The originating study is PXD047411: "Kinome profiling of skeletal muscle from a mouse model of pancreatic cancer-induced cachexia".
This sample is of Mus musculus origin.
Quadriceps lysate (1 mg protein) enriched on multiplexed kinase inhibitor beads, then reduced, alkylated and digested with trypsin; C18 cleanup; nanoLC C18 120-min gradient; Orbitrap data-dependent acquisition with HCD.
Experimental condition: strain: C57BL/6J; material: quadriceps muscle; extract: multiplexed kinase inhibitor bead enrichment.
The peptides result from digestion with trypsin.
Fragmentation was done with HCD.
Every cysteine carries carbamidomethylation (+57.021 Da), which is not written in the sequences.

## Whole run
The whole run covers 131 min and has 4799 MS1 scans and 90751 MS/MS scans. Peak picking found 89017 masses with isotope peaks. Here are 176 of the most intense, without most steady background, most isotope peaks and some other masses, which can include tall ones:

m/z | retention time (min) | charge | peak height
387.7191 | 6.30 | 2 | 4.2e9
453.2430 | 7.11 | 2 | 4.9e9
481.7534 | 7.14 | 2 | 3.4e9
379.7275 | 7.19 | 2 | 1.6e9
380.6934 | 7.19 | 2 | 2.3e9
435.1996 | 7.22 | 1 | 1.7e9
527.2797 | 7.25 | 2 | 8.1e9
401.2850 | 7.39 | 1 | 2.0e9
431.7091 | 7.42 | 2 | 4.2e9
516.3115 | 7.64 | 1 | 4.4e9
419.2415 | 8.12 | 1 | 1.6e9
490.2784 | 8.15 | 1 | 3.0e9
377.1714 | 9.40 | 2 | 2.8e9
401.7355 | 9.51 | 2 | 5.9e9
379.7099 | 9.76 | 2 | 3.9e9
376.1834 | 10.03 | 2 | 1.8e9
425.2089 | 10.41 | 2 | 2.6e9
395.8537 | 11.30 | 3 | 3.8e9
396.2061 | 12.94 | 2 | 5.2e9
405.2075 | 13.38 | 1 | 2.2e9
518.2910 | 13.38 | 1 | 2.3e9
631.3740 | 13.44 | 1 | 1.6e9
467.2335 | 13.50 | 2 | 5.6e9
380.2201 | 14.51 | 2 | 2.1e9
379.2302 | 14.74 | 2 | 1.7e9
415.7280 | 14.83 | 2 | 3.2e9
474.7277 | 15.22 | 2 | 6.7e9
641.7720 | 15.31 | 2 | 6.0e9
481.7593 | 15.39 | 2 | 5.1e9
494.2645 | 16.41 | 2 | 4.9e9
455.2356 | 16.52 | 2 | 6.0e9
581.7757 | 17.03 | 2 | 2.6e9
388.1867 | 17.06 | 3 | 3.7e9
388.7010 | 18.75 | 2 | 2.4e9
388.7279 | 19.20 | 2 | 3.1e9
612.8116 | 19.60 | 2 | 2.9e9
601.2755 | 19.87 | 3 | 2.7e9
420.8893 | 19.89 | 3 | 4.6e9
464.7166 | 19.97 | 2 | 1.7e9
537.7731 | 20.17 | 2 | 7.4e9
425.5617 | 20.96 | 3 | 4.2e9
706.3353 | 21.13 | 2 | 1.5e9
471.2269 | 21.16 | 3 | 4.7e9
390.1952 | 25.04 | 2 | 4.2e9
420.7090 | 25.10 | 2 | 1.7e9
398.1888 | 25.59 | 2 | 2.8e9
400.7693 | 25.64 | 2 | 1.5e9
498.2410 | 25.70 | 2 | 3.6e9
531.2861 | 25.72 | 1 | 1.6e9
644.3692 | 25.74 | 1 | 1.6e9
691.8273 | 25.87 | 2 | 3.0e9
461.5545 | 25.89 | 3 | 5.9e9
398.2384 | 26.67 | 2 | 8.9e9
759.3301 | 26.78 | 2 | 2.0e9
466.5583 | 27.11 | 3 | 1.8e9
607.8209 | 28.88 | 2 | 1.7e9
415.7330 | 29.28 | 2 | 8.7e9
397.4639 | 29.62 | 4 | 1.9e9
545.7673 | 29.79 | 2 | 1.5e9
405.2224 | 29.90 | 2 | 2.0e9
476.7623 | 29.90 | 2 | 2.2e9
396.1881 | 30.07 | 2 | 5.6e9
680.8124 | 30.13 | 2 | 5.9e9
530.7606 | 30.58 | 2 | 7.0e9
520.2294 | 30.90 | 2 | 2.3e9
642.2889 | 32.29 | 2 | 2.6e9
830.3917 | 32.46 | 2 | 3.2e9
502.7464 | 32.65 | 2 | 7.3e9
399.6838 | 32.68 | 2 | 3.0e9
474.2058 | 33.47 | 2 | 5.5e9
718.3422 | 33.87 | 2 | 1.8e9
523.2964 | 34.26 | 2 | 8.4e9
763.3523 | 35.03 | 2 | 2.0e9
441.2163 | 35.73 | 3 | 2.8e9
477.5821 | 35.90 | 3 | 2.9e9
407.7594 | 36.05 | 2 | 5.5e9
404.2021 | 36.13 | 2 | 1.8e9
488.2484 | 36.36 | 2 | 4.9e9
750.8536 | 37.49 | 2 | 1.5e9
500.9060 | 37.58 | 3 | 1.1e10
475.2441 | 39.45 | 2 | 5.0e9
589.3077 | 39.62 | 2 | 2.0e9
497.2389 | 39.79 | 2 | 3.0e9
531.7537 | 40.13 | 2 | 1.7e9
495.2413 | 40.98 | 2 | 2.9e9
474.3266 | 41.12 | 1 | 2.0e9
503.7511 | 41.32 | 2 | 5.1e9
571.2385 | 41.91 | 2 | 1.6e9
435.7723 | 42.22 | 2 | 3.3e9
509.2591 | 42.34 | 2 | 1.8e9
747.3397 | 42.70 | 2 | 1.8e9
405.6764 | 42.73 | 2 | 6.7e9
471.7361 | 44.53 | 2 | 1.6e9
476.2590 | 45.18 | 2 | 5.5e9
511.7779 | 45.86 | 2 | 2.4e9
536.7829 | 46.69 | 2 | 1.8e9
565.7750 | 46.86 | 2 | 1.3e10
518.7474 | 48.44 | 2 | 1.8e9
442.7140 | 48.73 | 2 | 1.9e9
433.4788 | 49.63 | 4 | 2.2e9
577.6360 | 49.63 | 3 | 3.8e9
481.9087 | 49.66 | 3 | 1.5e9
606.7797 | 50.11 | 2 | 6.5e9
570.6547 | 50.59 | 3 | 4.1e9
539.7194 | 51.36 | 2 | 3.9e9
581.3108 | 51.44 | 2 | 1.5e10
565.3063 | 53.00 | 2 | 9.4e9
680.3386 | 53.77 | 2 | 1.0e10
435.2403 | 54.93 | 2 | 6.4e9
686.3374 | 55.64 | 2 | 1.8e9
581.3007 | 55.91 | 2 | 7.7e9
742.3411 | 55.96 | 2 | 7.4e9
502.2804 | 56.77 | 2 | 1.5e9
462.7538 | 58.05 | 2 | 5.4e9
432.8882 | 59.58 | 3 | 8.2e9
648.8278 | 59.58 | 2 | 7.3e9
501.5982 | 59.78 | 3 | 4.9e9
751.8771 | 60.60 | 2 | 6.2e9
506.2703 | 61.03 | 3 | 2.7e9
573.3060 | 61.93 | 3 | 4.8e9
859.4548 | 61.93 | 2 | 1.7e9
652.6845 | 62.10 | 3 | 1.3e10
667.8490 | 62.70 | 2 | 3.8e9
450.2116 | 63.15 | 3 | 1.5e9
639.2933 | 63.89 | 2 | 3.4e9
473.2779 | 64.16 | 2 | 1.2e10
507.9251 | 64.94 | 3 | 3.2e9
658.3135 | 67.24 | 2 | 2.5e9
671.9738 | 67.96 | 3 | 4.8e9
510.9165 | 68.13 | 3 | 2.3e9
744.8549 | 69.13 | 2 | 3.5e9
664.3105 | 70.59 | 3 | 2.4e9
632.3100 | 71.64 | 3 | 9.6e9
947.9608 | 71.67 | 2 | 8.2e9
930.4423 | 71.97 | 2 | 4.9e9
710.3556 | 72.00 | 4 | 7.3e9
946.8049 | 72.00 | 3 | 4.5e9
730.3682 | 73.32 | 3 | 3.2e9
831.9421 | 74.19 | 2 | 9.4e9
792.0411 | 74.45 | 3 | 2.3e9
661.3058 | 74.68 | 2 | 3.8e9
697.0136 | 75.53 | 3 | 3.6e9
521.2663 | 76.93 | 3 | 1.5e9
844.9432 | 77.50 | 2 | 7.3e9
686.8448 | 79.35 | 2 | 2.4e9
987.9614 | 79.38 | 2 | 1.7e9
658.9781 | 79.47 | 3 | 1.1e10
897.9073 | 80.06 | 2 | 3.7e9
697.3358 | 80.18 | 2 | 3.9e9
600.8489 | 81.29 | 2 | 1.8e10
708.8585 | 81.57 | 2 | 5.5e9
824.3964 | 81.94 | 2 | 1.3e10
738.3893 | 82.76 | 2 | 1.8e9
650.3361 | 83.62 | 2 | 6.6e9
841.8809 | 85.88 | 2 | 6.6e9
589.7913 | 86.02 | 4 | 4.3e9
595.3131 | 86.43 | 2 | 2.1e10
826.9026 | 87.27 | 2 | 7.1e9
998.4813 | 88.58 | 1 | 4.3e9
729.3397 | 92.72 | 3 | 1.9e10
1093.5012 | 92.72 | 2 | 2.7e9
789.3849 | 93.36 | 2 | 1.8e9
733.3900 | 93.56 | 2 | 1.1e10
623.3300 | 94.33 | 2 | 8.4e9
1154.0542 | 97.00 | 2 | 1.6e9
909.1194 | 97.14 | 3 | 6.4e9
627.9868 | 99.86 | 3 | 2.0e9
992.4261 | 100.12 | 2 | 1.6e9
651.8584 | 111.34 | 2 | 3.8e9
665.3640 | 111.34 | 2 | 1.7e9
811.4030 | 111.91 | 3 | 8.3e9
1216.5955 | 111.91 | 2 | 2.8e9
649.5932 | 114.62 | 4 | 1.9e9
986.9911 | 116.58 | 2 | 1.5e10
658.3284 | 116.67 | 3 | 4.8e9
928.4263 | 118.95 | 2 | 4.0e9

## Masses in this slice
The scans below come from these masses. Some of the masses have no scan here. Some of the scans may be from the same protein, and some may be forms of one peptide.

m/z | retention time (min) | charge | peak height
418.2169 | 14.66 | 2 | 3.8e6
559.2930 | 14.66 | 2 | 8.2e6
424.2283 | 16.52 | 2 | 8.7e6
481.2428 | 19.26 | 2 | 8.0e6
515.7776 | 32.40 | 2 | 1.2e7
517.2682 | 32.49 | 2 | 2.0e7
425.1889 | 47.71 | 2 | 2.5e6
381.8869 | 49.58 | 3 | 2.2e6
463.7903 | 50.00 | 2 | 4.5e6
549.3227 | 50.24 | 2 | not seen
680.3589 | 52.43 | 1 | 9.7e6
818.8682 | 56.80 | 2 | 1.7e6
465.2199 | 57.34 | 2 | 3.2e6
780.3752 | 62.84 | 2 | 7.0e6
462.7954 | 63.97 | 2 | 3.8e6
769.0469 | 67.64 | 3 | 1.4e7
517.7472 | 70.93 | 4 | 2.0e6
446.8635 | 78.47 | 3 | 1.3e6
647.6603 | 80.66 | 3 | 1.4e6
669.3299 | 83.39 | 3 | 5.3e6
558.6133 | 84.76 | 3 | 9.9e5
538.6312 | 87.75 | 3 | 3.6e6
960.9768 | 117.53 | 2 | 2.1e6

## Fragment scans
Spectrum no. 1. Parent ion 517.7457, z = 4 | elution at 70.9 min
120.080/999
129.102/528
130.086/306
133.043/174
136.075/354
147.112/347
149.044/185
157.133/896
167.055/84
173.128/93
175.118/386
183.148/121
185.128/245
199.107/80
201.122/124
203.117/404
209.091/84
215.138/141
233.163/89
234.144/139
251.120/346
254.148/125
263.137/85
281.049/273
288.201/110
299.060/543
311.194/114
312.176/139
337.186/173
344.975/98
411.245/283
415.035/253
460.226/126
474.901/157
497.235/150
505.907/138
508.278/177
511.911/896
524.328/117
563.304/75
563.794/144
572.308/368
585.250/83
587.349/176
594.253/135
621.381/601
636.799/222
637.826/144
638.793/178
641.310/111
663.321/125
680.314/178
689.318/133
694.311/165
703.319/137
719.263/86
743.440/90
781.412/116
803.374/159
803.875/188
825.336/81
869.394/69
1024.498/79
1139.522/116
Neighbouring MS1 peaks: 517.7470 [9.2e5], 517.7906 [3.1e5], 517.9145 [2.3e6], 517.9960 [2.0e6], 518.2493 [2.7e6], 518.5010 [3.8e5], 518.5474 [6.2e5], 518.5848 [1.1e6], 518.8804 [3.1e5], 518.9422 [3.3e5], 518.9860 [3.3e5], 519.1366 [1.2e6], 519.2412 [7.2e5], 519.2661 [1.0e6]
Proposed peptide: ALFMDITHDNECPIVHR 99%
From: Glycogen debranching enzyme (Agl, F8VPN4)
Annotation: [(120.080, "immonium F"), (133.043, "immonium C(cam)"), (157.133, "a2"), (175.118, "y1"), (185.128, "b2"), (311.194, "y5^2"), (312.176, "y2"), (411.245, "y3"), (524.328, "y4"), (621.381, "y5"), (638.793, "y10^2"), (680.314, "y11-H2O^2"), (689.318, "y11^2"), (781.412, "y6"), (803.374, "y13^2"), (803.875, "y13^2 iso1"), (1024.498, "y8"), (1139.522, "y9")]

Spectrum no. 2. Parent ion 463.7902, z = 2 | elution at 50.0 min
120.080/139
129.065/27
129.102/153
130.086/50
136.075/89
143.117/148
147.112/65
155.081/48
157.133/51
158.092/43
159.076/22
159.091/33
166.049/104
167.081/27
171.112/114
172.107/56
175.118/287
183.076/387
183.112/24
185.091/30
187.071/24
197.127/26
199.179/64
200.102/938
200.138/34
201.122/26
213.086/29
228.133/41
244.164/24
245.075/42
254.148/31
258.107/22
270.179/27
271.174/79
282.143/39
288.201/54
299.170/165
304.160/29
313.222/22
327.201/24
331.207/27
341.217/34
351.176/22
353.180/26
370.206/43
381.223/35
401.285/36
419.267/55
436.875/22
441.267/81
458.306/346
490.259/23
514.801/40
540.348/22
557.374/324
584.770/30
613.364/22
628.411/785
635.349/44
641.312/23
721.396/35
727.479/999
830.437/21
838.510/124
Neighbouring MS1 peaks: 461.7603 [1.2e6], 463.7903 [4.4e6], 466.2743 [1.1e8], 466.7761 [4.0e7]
Proposed peptide: AQVAVGILR 99%
From: Glycogen debranching enzyme (Agl, F8VPN4)
Annotation: [(143.117, "internal VA-CO"), (158.092, "y1-NH3"), (171.112, "internal VA"), (172.107, "a2"), (175.118, "y1"), (183.076, "b2-NH3"), (200.102, "b2"), (200.138, "internal QV-CO"), (228.133, "internal QV"), (270.179, "internal VAV"), (271.174, "a3"), (282.143, "b3-NH3"), (288.201, "y2"), (299.170, "b3"), (327.201, "internal VAVG"), (341.217, "internal AVGI"), (353.180, "b4-NH3"), (370.206, "b4"), (401.285, "y3"), (458.306, "y4"), (540.348, "y5-NH3"), (557.374, "y5"), (628.411, "y6"), (727.479, "y7"), (838.510, "y8-NH3")]

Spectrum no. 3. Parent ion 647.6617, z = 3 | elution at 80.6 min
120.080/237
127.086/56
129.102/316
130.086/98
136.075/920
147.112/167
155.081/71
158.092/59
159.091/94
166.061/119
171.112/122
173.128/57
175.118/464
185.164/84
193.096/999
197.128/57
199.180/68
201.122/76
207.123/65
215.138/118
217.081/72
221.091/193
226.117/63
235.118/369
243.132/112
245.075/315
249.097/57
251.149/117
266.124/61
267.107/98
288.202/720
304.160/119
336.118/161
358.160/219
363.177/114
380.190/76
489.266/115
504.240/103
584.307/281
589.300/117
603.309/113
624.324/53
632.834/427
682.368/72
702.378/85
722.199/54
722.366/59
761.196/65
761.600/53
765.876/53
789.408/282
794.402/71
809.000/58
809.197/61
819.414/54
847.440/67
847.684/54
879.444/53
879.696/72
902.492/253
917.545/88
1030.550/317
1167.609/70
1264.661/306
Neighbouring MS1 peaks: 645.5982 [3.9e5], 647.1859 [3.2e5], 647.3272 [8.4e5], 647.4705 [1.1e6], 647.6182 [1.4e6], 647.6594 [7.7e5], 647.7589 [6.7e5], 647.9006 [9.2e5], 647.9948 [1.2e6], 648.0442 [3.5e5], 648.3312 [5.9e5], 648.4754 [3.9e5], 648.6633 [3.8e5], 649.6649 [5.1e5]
Proposed peptide: GYDELVPHQISVVAEER 99%
From: Glycogen debranching enzyme (Agl, F8VPN4)
Annotation: [(136.075, "immonium Y"), (158.092, "y1-NH3"), (171.112, "internal VA"), (173.128, "internal IS-CO"), (175.118, "y1"), (193.096, "a2"), (197.128, "internal VP"), (201.122, "internal IS"), (207.123, "internal PH-CO"), (215.138, "internal EL-CO"), (217.081, "internal DE-CO"), (221.091, "b2"), (235.118, "internal PH"), (243.132, "internal EL"), (245.075, "internal DE"), (266.124, "internal HQ"), (304.160, "y2"), (336.118, "b3"), (358.160, "internal DEL"), (363.177, "internal PHQ"), (504.240, "y4"), (584.307, "y10^2"), (603.309, "y5"), (624.324, "y11-NH3^2"), (632.834, "y11^2"), (682.368, "y12^2"), (702.378, "y6"), (789.408, "y7"), (819.414, "b15^2"), (902.492, "y8"), (1030.550, "y9"), (1167.609, "y10"), (1264.661, "y11")]

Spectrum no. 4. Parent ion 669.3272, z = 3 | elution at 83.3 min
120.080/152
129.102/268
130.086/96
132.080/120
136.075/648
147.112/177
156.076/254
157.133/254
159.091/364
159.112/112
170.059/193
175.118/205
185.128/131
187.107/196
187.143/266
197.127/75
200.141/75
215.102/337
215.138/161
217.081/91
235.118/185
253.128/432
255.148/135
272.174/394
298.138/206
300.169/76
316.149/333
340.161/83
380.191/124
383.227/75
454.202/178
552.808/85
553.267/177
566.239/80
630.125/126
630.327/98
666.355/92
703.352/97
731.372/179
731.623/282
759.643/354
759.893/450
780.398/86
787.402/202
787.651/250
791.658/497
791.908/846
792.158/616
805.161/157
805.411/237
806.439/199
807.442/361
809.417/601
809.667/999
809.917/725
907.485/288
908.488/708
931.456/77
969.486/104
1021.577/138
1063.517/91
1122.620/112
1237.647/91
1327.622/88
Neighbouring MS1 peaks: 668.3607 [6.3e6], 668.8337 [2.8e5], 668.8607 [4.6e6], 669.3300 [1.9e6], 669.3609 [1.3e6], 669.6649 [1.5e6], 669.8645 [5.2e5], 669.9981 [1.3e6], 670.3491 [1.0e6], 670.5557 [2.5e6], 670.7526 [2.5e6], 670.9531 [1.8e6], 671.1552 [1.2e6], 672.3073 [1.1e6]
Proposed peptide: WILEHPESAYNLVNSPH 99%
From: Glycogen debranching enzyme (Agl, F8VPN4)
Annotation: [(136.075, "immonium Y"), (156.076, "y1"), (159.091, "immonium W"), (235.118, "y2-H2O"), (253.128, "y2"), (272.174, "a2"), (300.169, "b2"), (340.161, "y3"), (454.202, "y4"), (553.267, "y5"), (666.355, "y6"), (780.398, "y7"), (1063.517, "b9"), (1327.622, "y12")]

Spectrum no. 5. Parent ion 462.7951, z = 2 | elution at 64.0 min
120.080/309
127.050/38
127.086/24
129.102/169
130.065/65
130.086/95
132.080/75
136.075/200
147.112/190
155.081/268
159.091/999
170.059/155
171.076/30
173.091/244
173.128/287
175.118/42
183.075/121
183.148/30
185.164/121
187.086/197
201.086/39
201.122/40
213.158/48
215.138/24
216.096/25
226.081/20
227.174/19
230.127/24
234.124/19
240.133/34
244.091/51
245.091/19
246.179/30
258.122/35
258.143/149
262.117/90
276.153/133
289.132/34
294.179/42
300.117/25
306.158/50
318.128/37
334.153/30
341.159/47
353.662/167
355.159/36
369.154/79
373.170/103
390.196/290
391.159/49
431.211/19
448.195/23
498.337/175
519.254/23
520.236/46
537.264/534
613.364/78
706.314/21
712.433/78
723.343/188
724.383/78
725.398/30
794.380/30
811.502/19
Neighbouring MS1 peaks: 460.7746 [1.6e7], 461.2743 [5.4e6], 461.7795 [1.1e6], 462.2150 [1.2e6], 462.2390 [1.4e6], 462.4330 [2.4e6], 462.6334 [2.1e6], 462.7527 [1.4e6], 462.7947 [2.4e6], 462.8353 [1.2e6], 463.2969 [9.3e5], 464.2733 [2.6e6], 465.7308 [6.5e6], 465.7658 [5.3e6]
Proposed peptide: IVVDPILR 85%
From: Glycogen debranching enzyme (Agl, F8VPN4)
Annotation: [(175.118, "y1"), (185.164, "a2"), (213.158, "b2"), (498.337, "y4"), (613.364, "y5"), (712.433, "y6"), (811.502, "y7")]

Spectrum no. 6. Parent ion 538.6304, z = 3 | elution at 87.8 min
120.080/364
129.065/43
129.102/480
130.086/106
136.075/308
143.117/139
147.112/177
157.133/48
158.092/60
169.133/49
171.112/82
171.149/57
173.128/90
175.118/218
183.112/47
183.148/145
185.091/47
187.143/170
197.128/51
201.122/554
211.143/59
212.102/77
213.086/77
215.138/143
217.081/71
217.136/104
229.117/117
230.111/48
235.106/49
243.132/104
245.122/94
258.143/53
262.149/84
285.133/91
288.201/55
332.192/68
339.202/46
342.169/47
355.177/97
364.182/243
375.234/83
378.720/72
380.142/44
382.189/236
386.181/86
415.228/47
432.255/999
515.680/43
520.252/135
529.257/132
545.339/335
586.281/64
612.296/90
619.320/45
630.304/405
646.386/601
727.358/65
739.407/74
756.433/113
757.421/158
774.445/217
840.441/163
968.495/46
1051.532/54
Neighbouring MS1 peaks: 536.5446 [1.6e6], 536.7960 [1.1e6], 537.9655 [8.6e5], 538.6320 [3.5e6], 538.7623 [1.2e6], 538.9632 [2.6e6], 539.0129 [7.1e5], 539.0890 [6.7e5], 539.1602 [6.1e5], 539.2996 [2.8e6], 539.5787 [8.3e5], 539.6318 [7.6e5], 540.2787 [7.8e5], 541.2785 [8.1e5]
Proposed peptide: MIHFTPLQTLGLSR 99%
From: Glycogen debranching enzyme (Agl, F8VPN4)
Annotation: [(120.080, "immonium F"), (143.117, "internal LG-CO"), (158.092, "y1-NH3"), (171.112, "internal LG"), (173.128, "internal LS-CO"), (175.118, "y1"), (183.112, "internal LS-H2O"), (183.148, "internal PL-CO"), (187.143, "internal TL-CO"), (197.128, "internal TL-H2O"), (201.122, "internal LS"), (211.143, "internal PL"), (212.102, "internal QT-H2O"), (215.138, "internal TL"), (217.136, "a2"), (230.111, "internal QT"), (245.122, "y2-NH3"), (258.143, "internal GLS"), (262.149, "y2"), (285.133, "internal HF"), (339.202, "internal PLQ"), (355.177, "b6-H2O^2"), (364.182, "b6^2"), (375.234, "y3"), (378.720, "y7-H2O^2"), (382.189, "b3"), (386.181, "internal HFT"), (415.228, "y4-NH3"), (432.255, "y4"), (529.257, "b4"), (545.339, "y5"), (612.296, "b5-H2O"), (630.304, "b5"), (646.386, "y6"), (727.358, "b6"), (756.433, "y7-H2O"), (757.421, "y7-NH3"), (774.445, "y7"), (840.441, "b7"), (968.495, "b8"), (1051.532, "b9-H2O")]

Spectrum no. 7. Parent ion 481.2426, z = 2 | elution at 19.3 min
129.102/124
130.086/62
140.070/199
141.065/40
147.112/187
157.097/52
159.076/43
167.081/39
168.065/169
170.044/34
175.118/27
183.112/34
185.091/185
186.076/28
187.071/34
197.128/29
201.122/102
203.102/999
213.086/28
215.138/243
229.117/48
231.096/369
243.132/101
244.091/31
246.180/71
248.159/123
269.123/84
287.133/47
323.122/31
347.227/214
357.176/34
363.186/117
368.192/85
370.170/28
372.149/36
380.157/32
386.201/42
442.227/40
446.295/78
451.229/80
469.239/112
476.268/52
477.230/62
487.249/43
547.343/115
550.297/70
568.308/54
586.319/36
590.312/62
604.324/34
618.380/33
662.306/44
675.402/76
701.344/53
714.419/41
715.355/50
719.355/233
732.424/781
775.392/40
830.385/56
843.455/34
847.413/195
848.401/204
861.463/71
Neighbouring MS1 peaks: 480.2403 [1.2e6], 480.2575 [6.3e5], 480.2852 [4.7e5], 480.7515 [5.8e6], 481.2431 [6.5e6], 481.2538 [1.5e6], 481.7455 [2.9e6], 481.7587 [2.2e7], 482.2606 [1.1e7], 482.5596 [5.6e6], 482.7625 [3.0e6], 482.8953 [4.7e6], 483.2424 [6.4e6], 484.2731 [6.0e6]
Proposed peptide: LEELNSEK 99%
From: Glycogen debranching enzyme (Agl, F8VPN4)
Annotation: [(129.102, "y1-H2O"), (130.086, "y1-NH3"), (147.112, "y1"), (215.138, "a2"), (243.132, "b2"), (363.186, "y3"), (477.230, "y4"), (590.312, "y5"), (701.344, "y6-H2O"), (719.355, "y6"), (830.385, "y7-H2O"), (848.401, "y7")]
Likely interfering peptide: TEGGATVTVK, 2+, precursor 481.76. Ions: b2 231.096, y2 246.180, y3 347.227, y4 446.295, y5 547.343, y6 618.380, y7 675.402, y8 732.424, y9 861.463

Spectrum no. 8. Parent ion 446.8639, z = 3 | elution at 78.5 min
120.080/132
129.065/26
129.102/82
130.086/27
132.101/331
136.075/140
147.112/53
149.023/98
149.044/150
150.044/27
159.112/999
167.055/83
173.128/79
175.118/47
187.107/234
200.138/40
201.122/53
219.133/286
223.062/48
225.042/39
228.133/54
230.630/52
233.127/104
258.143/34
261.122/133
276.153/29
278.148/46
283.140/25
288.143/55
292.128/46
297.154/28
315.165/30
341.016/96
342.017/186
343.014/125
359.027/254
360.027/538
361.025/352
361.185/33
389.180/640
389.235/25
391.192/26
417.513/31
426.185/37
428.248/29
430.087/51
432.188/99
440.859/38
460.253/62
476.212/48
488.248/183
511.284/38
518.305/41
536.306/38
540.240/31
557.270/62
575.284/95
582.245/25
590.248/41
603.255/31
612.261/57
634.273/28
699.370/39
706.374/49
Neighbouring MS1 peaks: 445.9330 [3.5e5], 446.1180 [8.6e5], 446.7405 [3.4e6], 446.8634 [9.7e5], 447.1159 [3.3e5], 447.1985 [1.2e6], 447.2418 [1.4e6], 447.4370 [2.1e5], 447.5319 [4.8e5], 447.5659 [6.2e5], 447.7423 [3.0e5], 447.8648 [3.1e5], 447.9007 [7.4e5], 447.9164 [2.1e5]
Proposed peptide: no peptide assigned

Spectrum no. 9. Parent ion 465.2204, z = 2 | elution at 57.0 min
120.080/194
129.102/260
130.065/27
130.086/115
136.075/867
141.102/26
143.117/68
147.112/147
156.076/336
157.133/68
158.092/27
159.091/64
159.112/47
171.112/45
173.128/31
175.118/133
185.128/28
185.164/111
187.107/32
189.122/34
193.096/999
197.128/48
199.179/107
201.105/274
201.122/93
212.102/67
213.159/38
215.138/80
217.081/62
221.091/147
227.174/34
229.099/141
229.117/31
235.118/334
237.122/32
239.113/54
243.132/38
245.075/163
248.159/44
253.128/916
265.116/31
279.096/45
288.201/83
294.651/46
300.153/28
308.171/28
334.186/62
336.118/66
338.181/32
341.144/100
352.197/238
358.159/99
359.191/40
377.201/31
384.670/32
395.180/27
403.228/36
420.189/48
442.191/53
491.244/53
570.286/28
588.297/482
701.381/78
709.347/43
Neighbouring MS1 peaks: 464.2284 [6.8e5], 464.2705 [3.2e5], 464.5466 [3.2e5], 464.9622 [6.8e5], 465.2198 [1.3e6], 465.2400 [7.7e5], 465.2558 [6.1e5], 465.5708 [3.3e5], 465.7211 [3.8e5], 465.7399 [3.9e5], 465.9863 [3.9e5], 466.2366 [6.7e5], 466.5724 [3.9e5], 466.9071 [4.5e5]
Against scan 3, the neutral mass is about 1011.54 Da lighter. Recurring here: scan 3's b2 and b3. Moved by the same mass: scan 3's y10 to 156.076 (y1 here), y11 to 253.128 (y2 here).
Proposed peptide: GYDELVPH 95%
From: Glycogen debranching enzyme (Agl, F8VPN4)
Annotation: [(136.075, "immonium Y"), (156.076, "y1"), (185.164, "internal LV-CO"), (193.096, "a2"), (197.128, "internal VP"), (213.159, "internal LV"), (215.138, "internal EL-CO"), (217.081, "internal DE-CO"), (221.091, "b2"), (235.118, "y2-H2O"), (243.132, "internal EL"), (245.075, "internal DE"), (253.128, "y2"), (279.096, "internal YD"), (334.186, "y3-H2O"), (336.118, "b3"), (352.197, "y3"), (358.159, "internal DEL"), (709.347, "y6")]

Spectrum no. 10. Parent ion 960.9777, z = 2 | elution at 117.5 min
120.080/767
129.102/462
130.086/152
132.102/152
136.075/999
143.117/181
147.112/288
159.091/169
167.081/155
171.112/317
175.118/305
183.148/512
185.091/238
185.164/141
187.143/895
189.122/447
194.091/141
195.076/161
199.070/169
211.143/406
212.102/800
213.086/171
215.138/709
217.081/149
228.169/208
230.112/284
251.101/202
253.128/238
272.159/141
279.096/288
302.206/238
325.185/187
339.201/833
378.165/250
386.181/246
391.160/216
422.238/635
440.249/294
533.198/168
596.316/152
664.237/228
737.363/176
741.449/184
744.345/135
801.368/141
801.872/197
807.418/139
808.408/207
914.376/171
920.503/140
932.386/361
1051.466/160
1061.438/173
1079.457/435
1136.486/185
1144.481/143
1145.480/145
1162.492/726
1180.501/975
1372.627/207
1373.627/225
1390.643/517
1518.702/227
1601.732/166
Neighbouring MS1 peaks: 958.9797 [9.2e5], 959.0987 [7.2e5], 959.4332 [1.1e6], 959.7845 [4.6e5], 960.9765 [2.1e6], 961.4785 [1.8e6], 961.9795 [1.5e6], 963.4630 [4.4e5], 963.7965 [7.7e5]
Proposed peptide: ESGYNMIHFTPLQTLGL 99%
From: Glycogen debranching enzyme (Agl, F8VPN4)
Annotation: [(120.080, "immonium F"), (132.102, "y1"), (136.075, "immonium Y"), (171.112, "y2-H2O"), (183.148, "internal PL-CO"), (187.143, "internal TL-CO"), (189.122, "y2"), (199.070, "b2-H2O"), (211.143, "internal PL"), (212.102, "internal QT-H2O"), (215.138, "internal TL"), (217.081, "b2"), (230.112, "internal QT"), (272.159, "internal TLG"), (302.206, "y3"), (339.201, "internal PLQ"), (386.181, "internal HFT"), (440.249, "internal TPLQ"), (533.198, "b5-H2O"), (664.237, "b6-H2O"), (741.449, "y7"), (801.368, "b14-H2O^2"), (801.872, "b14-NH3^2"), (914.376, "b8-H2O"), (932.386, "b8"), (1051.466, "a9"), (1061.438, "b9-H2O"), (1079.457, "b9"), (1162.492, "b10-H2O"), (1180.501, "b10"), (1372.627, "b12-H2O"), (1373.627, "b12-NH3"), (1390.643, "b12"), (1518.702, "b13"), (1601.732, "b14-H2O")]

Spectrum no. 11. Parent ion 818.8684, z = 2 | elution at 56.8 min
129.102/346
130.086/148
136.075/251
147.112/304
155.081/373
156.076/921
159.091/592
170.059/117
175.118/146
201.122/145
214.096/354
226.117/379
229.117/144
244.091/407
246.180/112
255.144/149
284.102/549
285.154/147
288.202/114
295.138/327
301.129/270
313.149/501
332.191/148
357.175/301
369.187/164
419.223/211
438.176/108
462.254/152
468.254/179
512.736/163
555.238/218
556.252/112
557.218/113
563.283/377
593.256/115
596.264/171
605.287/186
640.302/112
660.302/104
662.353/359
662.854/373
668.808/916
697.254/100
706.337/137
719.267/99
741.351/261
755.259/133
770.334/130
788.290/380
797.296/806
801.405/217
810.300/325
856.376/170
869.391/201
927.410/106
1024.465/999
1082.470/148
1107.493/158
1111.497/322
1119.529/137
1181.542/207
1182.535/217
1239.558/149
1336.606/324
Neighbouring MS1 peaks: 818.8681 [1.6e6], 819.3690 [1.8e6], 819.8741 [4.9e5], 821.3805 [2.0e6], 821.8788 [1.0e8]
Proposed peptide: WNPGASPADTGDVNVH 99%
From: Glycogen debranching enzyme (Agl, F8VPN4)
Annotation: [(155.081, "internal PG"), (156.076, "y1"), (159.091, "immonium W"), (226.117, "internal PGA"), (255.144, "y2"), (284.102, "b2-NH3"), (301.129, "b2"), (313.149, "internal PGAS"), (369.187, "y3"), (438.176, "b4-NH3"), (468.254, "y4"), (512.736, "y10^2"), (556.252, "y11^2"), (557.218, "internal PADTGD"), (640.302, "y6"), (668.808, "y14^2"), (741.351, "y7"), (856.376, "y8"), (927.410, "y9"), (1024.465, "y10"), (1111.497, "y11"), (1182.535, "y12"), (1239.558, "y13"), (1336.606, "y14")]

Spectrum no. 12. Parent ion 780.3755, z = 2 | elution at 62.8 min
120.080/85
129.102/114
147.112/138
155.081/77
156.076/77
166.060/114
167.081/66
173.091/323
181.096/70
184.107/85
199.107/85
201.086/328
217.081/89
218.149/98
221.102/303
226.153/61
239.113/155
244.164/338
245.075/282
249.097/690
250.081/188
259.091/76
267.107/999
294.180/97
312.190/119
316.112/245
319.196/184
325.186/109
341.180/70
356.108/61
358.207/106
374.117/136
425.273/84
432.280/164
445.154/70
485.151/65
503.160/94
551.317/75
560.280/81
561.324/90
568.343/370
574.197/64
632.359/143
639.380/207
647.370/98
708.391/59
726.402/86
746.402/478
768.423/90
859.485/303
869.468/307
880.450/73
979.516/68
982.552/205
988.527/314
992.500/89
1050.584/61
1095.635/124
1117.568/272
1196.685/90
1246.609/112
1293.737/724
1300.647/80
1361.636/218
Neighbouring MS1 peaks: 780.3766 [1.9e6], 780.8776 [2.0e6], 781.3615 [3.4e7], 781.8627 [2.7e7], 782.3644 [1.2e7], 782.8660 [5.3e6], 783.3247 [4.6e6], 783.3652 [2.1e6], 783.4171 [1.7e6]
Proposed peptide: QMSSFVQNGSTFVK 90%
From: Glycogen debranching enzyme (Agl, F8VPN4)
Annotation: [(120.080, "immonium F"), (129.102, "y1-H2O"), (147.112, "y1"), (880.450, "y8"), (979.516, "y9"), (1300.647, "y12")]
Likely interfering peptide: AEDEEEINAELTAK, 2+, precursor 781.36. Ions: b2 201.086, y2 218.149, b3 316.112, y3 319.196, y4 432.280, b4 445.154, y5 561.324, b5 574.197, y6 632.359, y7 746.402, y8 859.485, y9 988.527, y10 1117.568, y11 1246.609, y12 1361.636

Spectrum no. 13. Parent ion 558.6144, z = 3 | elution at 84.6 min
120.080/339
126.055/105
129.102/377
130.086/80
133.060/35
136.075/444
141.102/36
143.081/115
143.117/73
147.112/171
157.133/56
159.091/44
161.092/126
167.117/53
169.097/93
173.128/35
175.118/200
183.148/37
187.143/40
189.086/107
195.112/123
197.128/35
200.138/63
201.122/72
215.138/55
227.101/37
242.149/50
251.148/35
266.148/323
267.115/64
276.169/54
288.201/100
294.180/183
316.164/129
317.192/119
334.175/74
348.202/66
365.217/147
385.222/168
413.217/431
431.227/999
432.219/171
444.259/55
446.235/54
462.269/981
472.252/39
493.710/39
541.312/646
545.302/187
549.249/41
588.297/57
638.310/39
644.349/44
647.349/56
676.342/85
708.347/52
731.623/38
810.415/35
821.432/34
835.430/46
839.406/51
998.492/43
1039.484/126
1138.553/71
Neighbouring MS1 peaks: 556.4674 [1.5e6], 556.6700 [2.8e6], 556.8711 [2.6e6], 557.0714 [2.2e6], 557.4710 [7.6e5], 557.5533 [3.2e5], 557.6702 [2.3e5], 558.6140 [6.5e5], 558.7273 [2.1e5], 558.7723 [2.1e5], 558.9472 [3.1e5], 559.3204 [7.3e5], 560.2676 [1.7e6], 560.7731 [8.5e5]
Proposed peptide: STPLHVAEYMLDAAR 99%
From: Glycogen debranching enzyme (Agl, F8VPN4)
Annotation: [(136.075, "immonium Y"), (161.092, "a2"), (175.118, "y1"), (189.086, "b2"), (317.192, "y3"), (348.202, "internal PLH"), (432.219, "y4"), (545.302, "y5"), (638.310, "y11^2"), (647.349, "internal PLHVAE"), (676.342, "y6"), (835.430, "b8"), (839.406, "y7"), (998.492, "b9"), (1039.484, "y9"), (1138.553, "y10")]

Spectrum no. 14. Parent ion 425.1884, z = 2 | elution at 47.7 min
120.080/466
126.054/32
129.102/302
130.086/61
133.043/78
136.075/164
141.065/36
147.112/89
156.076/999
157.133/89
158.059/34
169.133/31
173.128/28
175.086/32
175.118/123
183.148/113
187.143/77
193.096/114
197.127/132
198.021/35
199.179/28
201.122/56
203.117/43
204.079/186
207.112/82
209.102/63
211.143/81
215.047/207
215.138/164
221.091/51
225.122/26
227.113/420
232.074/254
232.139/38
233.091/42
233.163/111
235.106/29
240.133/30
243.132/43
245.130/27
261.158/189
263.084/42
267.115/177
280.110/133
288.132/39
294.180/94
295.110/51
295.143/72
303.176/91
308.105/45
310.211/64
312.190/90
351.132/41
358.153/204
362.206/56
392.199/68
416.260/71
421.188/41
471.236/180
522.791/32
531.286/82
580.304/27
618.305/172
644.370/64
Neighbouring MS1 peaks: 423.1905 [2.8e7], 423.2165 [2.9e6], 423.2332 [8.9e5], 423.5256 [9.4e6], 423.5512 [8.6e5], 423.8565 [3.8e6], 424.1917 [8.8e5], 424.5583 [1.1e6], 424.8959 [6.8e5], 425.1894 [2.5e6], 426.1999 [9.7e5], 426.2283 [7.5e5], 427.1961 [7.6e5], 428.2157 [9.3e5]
Proposed peptide: ACFLMAH 98%
From: Glycogen debranching enzyme (Agl, F8VPN4)
Annotation: [(120.080, "immonium F"), (133.043, "immonium C(cam)"), (156.076, "y1"), (204.079, "a2"), (209.102, "y2-H2O"), (227.113, "y2"), (232.074, "b2"), (233.163, "internal FL-CO"), (245.130, "internal LM"), (261.158, "internal FL"), (280.110, "internal CF-CO"), (308.105, "internal CF"), (358.153, "y3"), (392.199, "internal FLM"), (421.188, "internal CFL"), (471.236, "y4"), (618.305, "y5")]

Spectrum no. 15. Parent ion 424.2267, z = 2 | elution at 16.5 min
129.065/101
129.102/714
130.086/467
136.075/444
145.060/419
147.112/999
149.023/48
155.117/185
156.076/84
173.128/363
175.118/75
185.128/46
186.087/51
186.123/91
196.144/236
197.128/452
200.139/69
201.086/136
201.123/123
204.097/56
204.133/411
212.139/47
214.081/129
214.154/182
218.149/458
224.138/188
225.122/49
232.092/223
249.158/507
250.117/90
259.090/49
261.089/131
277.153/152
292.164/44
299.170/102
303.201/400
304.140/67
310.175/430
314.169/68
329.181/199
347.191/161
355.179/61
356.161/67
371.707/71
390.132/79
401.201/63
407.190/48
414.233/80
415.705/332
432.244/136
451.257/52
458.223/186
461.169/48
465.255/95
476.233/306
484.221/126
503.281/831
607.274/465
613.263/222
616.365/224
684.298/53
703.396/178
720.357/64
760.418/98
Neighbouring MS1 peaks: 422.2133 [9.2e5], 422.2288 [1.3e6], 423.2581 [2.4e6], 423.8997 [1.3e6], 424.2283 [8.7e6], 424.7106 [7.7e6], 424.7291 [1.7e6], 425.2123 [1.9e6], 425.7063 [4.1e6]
Proposed peptide: SGSIAEVGK 99%
From: Glycogen debranching enzyme (Agl, F8VPN4)
Annotation: [(129.102, "y1-H2O"), (130.086, "y1-NH3"), (145.060, "b2"), (147.112, "y1"), (186.123, "y2-H2O"), (204.097, "a3"), (204.133, "y2"), (214.081, "b3-H2O"), (232.092, "b3"), (303.201, "y3"), (314.169, "internal IAE"), (329.181, "internal GSIA"), (371.707, "y8-H2O^2"), (401.201, "internal SIAE"), (414.233, "y4-H2O"), (432.244, "y4"), (503.281, "y5"), (616.365, "y6"), (703.396, "y7"), (760.418, "y8")]
Likely interfering peptide: QLMEEAK, 2+, precursor 424.71. Ions: y2 218.149, y3 347.191, y4 476.233, y5 607.274, y6 720.357

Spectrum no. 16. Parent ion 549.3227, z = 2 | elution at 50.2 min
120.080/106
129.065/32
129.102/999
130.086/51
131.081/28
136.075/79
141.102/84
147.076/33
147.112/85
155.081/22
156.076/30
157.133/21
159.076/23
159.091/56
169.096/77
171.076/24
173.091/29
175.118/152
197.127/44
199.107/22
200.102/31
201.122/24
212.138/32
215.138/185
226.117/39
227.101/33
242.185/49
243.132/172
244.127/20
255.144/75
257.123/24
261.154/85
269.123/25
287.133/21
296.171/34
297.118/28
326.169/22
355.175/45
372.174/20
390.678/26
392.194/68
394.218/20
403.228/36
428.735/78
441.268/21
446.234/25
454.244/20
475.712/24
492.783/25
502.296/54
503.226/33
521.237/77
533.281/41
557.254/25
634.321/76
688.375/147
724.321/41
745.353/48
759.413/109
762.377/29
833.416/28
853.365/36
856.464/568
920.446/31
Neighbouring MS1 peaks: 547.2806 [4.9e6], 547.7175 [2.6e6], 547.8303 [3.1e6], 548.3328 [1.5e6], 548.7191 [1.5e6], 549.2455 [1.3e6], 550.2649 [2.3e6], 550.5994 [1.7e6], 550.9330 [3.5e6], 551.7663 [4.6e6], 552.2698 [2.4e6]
Proposed peptide: LKPAWVLDR 99%
From: Glycogen debranching enzyme (Agl, F8VPN4)
Annotation: [(159.091, "immonium W"), (175.118, "y1"), (197.127, "b4-NH3^2"), (242.185, "b2"), (355.175, "internal PAW"), (403.228, "y3"), (428.735, "y7^2"), (454.244, "internal PAWV"), (492.783, "y8^2"), (502.296, "y4"), (688.375, "y5"), (759.413, "y6"), (856.464, "y7")]

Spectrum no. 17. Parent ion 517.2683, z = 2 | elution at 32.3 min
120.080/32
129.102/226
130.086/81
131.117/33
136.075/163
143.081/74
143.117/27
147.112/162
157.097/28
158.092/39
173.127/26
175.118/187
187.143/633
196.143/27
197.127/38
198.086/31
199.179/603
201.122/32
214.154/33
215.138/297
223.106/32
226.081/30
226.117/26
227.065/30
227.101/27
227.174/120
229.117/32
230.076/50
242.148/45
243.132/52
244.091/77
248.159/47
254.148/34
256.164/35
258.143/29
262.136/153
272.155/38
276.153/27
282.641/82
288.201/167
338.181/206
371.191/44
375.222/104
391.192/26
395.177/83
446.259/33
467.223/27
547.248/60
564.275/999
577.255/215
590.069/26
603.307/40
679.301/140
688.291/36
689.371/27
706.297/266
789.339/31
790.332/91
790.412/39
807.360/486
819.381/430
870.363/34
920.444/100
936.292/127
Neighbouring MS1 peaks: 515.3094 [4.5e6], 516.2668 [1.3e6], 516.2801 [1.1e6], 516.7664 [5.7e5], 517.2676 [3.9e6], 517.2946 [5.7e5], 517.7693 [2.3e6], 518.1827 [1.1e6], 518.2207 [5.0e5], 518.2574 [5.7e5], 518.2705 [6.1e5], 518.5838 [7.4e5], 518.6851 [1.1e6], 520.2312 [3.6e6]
Proposed peptide: IIQDPEYR 99%
From: Glycogen debranching enzyme (Agl, F8VPN4)
Annotation: [(136.075, "immonium Y"), (158.092, "y1-NH3"), (175.118, "y1"), (199.179, "a2"), (214.154, "internal IQ-CO"), (227.101, "internal PE"), (227.174, "b2"), (242.148, "internal IQ"), (244.091, "internal QD"), (282.641, "y4^2"), (338.181, "y2"), (395.177, "y6-H2O^2"), (467.223, "y3"), (547.248, "y4-NH3"), (564.275, "y4"), (679.301, "y5"), (790.332, "y6-NH3"), (807.360, "y6"), (920.444, "y7")]

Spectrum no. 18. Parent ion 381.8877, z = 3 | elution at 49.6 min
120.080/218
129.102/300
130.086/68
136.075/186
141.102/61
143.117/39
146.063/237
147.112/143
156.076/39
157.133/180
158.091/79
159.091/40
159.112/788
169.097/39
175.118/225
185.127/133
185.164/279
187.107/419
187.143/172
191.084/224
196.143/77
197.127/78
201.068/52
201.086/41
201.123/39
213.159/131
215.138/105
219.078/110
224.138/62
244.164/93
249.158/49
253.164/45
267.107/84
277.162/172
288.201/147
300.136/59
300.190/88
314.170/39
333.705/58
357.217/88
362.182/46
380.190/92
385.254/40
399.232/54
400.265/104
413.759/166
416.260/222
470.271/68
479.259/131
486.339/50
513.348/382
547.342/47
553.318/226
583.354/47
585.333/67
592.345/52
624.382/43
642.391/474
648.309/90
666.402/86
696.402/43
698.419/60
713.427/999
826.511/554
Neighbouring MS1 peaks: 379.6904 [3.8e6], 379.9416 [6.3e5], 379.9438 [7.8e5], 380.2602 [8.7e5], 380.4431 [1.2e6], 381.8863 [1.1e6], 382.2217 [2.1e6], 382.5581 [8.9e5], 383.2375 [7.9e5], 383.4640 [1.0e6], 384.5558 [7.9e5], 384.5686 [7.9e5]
Proposed peptide: MSVLAEIRPK 99%
From: Glycogen debranching enzyme (Agl, F8VPN4)
Annotation: [(129.102, "y1-H2O"), (130.086, "y1-NH3"), (147.112, "y1"), (191.084, "a2"), (201.068, "b2-H2O"), (219.078, "b2"), (244.164, "y2"), (300.136, "b3-H2O"), (300.190, "internal SVL"), (314.170, "internal LAE"), (357.217, "y6^2"), (399.232, "internal EIR"), (400.265, "y3"), (413.759, "y7^2"), (470.271, "internal AEIR"), (513.348, "y4"), (624.382, "y5-H2O"), (642.391, "y5"), (696.402, "y6-NH3"), (713.427, "y6"), (826.511, "y7")]

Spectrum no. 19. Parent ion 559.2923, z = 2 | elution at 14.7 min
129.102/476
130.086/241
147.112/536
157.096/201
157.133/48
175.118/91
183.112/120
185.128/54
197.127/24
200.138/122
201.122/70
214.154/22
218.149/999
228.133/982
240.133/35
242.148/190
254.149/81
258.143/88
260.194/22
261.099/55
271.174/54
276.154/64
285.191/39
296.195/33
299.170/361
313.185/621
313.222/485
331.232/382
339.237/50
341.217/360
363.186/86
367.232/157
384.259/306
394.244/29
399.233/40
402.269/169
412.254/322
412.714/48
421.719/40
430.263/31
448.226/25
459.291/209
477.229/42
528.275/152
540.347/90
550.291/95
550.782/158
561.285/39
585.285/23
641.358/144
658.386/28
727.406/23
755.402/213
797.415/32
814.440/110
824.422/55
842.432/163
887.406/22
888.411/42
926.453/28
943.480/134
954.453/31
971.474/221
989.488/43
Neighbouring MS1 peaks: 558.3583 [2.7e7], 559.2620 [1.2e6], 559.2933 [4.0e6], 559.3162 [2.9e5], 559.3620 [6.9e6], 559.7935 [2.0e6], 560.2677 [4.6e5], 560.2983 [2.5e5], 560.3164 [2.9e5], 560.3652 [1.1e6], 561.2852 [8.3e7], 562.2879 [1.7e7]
Against scan 7, the neutral mass is about 156.10 Da heavier. Shared peaks include scan 7's y1, y3 and y4. Moved by the same mass: scan 7's b2 to 399.233 (b3 here).
Proposed peptide: RLEELNSEK 99%
From: Glycogen debranching enzyme (Agl, F8VPN4)
Annotation: [(129.102, "y1-H2O"), (130.086, "y1-NH3"), (147.112, "y1"), (258.143, "y2-H2O"), (276.154, "y2"), (363.186, "y3"), (399.233, "b3"), (412.714, "b7-H2O^2"), (421.719, "b7^2"), (477.229, "y4"), (528.275, "b4"), (550.291, "precursor-H2O^2"), (550.782, "precursor-NH3^2"), (641.358, "b5"), (727.406, "a6"), (755.402, "b6"), (814.440, "a7"), (824.422, "b7-H2O"), (842.432, "b7"), (943.480, "a8"), (954.453, "b8-NH3"), (971.474, "b8")]

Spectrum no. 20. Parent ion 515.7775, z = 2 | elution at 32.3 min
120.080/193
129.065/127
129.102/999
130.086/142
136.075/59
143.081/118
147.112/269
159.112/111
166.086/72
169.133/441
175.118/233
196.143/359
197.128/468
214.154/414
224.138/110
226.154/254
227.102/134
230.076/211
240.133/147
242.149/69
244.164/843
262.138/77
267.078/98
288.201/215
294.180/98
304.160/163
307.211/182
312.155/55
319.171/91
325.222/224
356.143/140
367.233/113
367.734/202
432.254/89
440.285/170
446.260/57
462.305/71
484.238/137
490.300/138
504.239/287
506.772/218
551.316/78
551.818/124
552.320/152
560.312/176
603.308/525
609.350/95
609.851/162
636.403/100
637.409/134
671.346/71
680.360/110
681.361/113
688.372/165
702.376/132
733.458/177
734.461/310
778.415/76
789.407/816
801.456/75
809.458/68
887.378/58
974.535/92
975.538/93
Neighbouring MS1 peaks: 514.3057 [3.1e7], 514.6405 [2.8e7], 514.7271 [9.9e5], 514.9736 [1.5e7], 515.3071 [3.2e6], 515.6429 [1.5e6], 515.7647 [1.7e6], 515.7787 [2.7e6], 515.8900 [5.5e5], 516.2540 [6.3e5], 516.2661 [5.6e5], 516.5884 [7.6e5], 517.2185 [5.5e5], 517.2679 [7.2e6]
Relative to scan 3, the neutral mass is about 910.42 Da lighter. The peaks in common include that scan's y1, y2, y4, y5, y6 and y7.
Proposed peptide: QISVVAEER 99%
From: Glycogen debranching enzyme (Agl, F8VPN4)
Annotation: [(175.118, "y1"), (214.154, "a2"), (224.138, "b2-H2O"), (242.149, "b2"), (304.160, "y2"), (312.155, "b3-NH3"), (504.239, "y4"), (506.772, "precursor-H2O^2"), (603.308, "y5"), (702.376, "y6"), (789.407, "y7")]

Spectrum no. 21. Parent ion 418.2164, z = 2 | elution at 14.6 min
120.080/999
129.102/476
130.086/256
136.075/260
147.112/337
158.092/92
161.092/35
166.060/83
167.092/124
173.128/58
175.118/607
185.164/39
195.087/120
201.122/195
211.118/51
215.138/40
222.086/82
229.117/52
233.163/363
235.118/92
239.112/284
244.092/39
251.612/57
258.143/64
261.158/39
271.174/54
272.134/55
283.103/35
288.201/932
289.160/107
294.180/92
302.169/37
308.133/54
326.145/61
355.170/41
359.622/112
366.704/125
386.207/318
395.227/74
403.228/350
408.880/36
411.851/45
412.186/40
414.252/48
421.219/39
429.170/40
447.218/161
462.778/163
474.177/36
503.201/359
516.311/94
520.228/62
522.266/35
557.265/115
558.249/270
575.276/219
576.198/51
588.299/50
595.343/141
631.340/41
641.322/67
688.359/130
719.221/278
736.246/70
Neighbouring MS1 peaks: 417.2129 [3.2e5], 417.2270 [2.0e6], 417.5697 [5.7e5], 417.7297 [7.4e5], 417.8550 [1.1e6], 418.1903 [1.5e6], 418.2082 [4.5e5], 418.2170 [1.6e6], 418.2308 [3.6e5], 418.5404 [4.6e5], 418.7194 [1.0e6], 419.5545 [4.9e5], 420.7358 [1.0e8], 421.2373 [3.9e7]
Proposed peptide: FLQGNEK 98%
From: Glycogen debranching enzyme (Agl, F8VPN4)
Annotation: [(120.080, "immonium F"), (129.102, "y1-H2O"), (130.086, "y1-NH3"), (147.112, "y1"), (233.163, "a2"), (258.143, "y2-H2O"), (261.158, "b2"), (429.170, "internal QGNE"), (447.218, "y4"), (557.265, "y5-H2O"), (558.249, "y5-NH3"), (575.276, "y5"), (688.359, "y6")]

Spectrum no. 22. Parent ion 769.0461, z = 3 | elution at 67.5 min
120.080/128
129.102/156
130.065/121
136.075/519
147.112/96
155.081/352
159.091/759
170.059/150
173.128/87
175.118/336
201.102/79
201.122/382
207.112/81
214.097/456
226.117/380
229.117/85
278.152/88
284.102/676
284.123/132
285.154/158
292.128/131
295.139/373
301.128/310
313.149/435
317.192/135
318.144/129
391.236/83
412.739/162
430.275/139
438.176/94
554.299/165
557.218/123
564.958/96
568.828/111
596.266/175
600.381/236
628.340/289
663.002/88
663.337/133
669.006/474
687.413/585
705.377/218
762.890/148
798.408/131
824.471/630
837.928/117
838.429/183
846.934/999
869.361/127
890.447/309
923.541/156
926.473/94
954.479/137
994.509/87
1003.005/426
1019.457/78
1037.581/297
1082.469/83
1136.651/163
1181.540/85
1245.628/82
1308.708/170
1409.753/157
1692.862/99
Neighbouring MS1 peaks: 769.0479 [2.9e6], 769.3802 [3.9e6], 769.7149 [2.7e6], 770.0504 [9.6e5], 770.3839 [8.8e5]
Compared with scan 11, the neutral mass is about 668.39 Da heavier. Shared peaks include scan 11's b2. Moved by the same mass: that scan's y1 to 824.471 (y8 here), y2 to 923.541 (y9 here), y3 to 1037.581 (y10 here), y4 to 1136.651 (y11 here), y6 to 1308.708 (y13 here).
Proposed peptide: WNPGASPADTGDVNVHSGIIAAR 99%
From: Glycogen debranching enzyme (Agl, F8VPN4)
Annotation: [(155.081, "internal PG"), (159.091, "immonium W"), (175.118, "y1"), (226.117, "internal PGA"), (284.102, "b2-NH3"), (284.123, "internal PAD"), (301.128, "b2"), (313.149, "internal PGAS"), (317.192, "y3"), (412.739, "y8^2"), (430.275, "y4"), (438.176, "b4-NH3"), (557.218, "internal PADTGD"), (568.828, "y11^2"), (600.381, "y6"), (669.006, "y21^3"), (687.413, "y7"), (705.377, "y14^2"), (762.890, "y15^2"), (798.408, "y16^2"), (824.471, "y8"), (837.928, "y17-H2O^2"), (838.429, "y17-H2O^2 iso1"), (846.934, "y17^2"), (890.447, "y18^2"), (923.541, "y9"), (954.479, "y20^2"), (1003.005, "y21^2"), (1037.581, "y10"), (1136.651, "y11"), (1308.708, "y13"), (1409.753, "y14"), (1692.862, "y17")]

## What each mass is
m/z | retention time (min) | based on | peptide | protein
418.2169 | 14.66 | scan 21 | FLQGNEK | Agl
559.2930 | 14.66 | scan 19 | RLEELNSEK | Agl
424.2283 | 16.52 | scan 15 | SGSIAEVGK | Agl
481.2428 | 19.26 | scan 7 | LEELNSEK | Agl
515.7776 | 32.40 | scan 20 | QISVVAEER | Agl
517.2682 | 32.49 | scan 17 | IIQDPEYR | Agl
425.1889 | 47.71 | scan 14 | ACFLMAH | Agl
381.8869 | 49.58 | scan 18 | MSVLAEIRPK | Agl
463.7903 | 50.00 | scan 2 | AQVAVGILR | Agl
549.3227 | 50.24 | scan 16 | LKPAWVLDR | Agl
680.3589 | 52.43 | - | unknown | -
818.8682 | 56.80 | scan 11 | WNPGASPADTGDVNVH | Agl
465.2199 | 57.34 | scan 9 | GYDELVPH | Agl
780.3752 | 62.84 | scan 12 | QMSSFVQNGSTFVK | Agl
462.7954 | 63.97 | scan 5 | IVVDPILR | Agl
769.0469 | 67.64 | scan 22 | WNPGASPADTGDVNVHSGIIAAR | Agl
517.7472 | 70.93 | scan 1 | ALFMDITHDNECPIVHR | Agl
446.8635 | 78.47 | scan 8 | unknown | -
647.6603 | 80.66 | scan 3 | GYDELVPHQISVVAEER | Agl
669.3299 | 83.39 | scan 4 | WILEHPESAYNLVNSPH | Agl
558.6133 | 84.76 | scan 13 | STPLHVAEYMLDAAR | Agl
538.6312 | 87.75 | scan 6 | MIHFTPLQTLGLSR | Agl
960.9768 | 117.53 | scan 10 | ESGYNMIHFTPLQTLGL | Agl

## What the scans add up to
- Scans 1, 2, 3, 4, 5, 6, 7, 9, 10, 11, 12, 13, 14, 15, 16, 17, 18, 19, 20, 21 and 22: 21 peptides of Glycogen debranching enzyme (Agl, F8VPN4). These scans cover residues 95-101, 107-114, 152-170, 227-252, 335-342, 377-385, 452-458, 530-544, 619-635, 659-675, 680-702, 856-864, 940-949, 978-986 and 1025-1038 of its 1532 residues.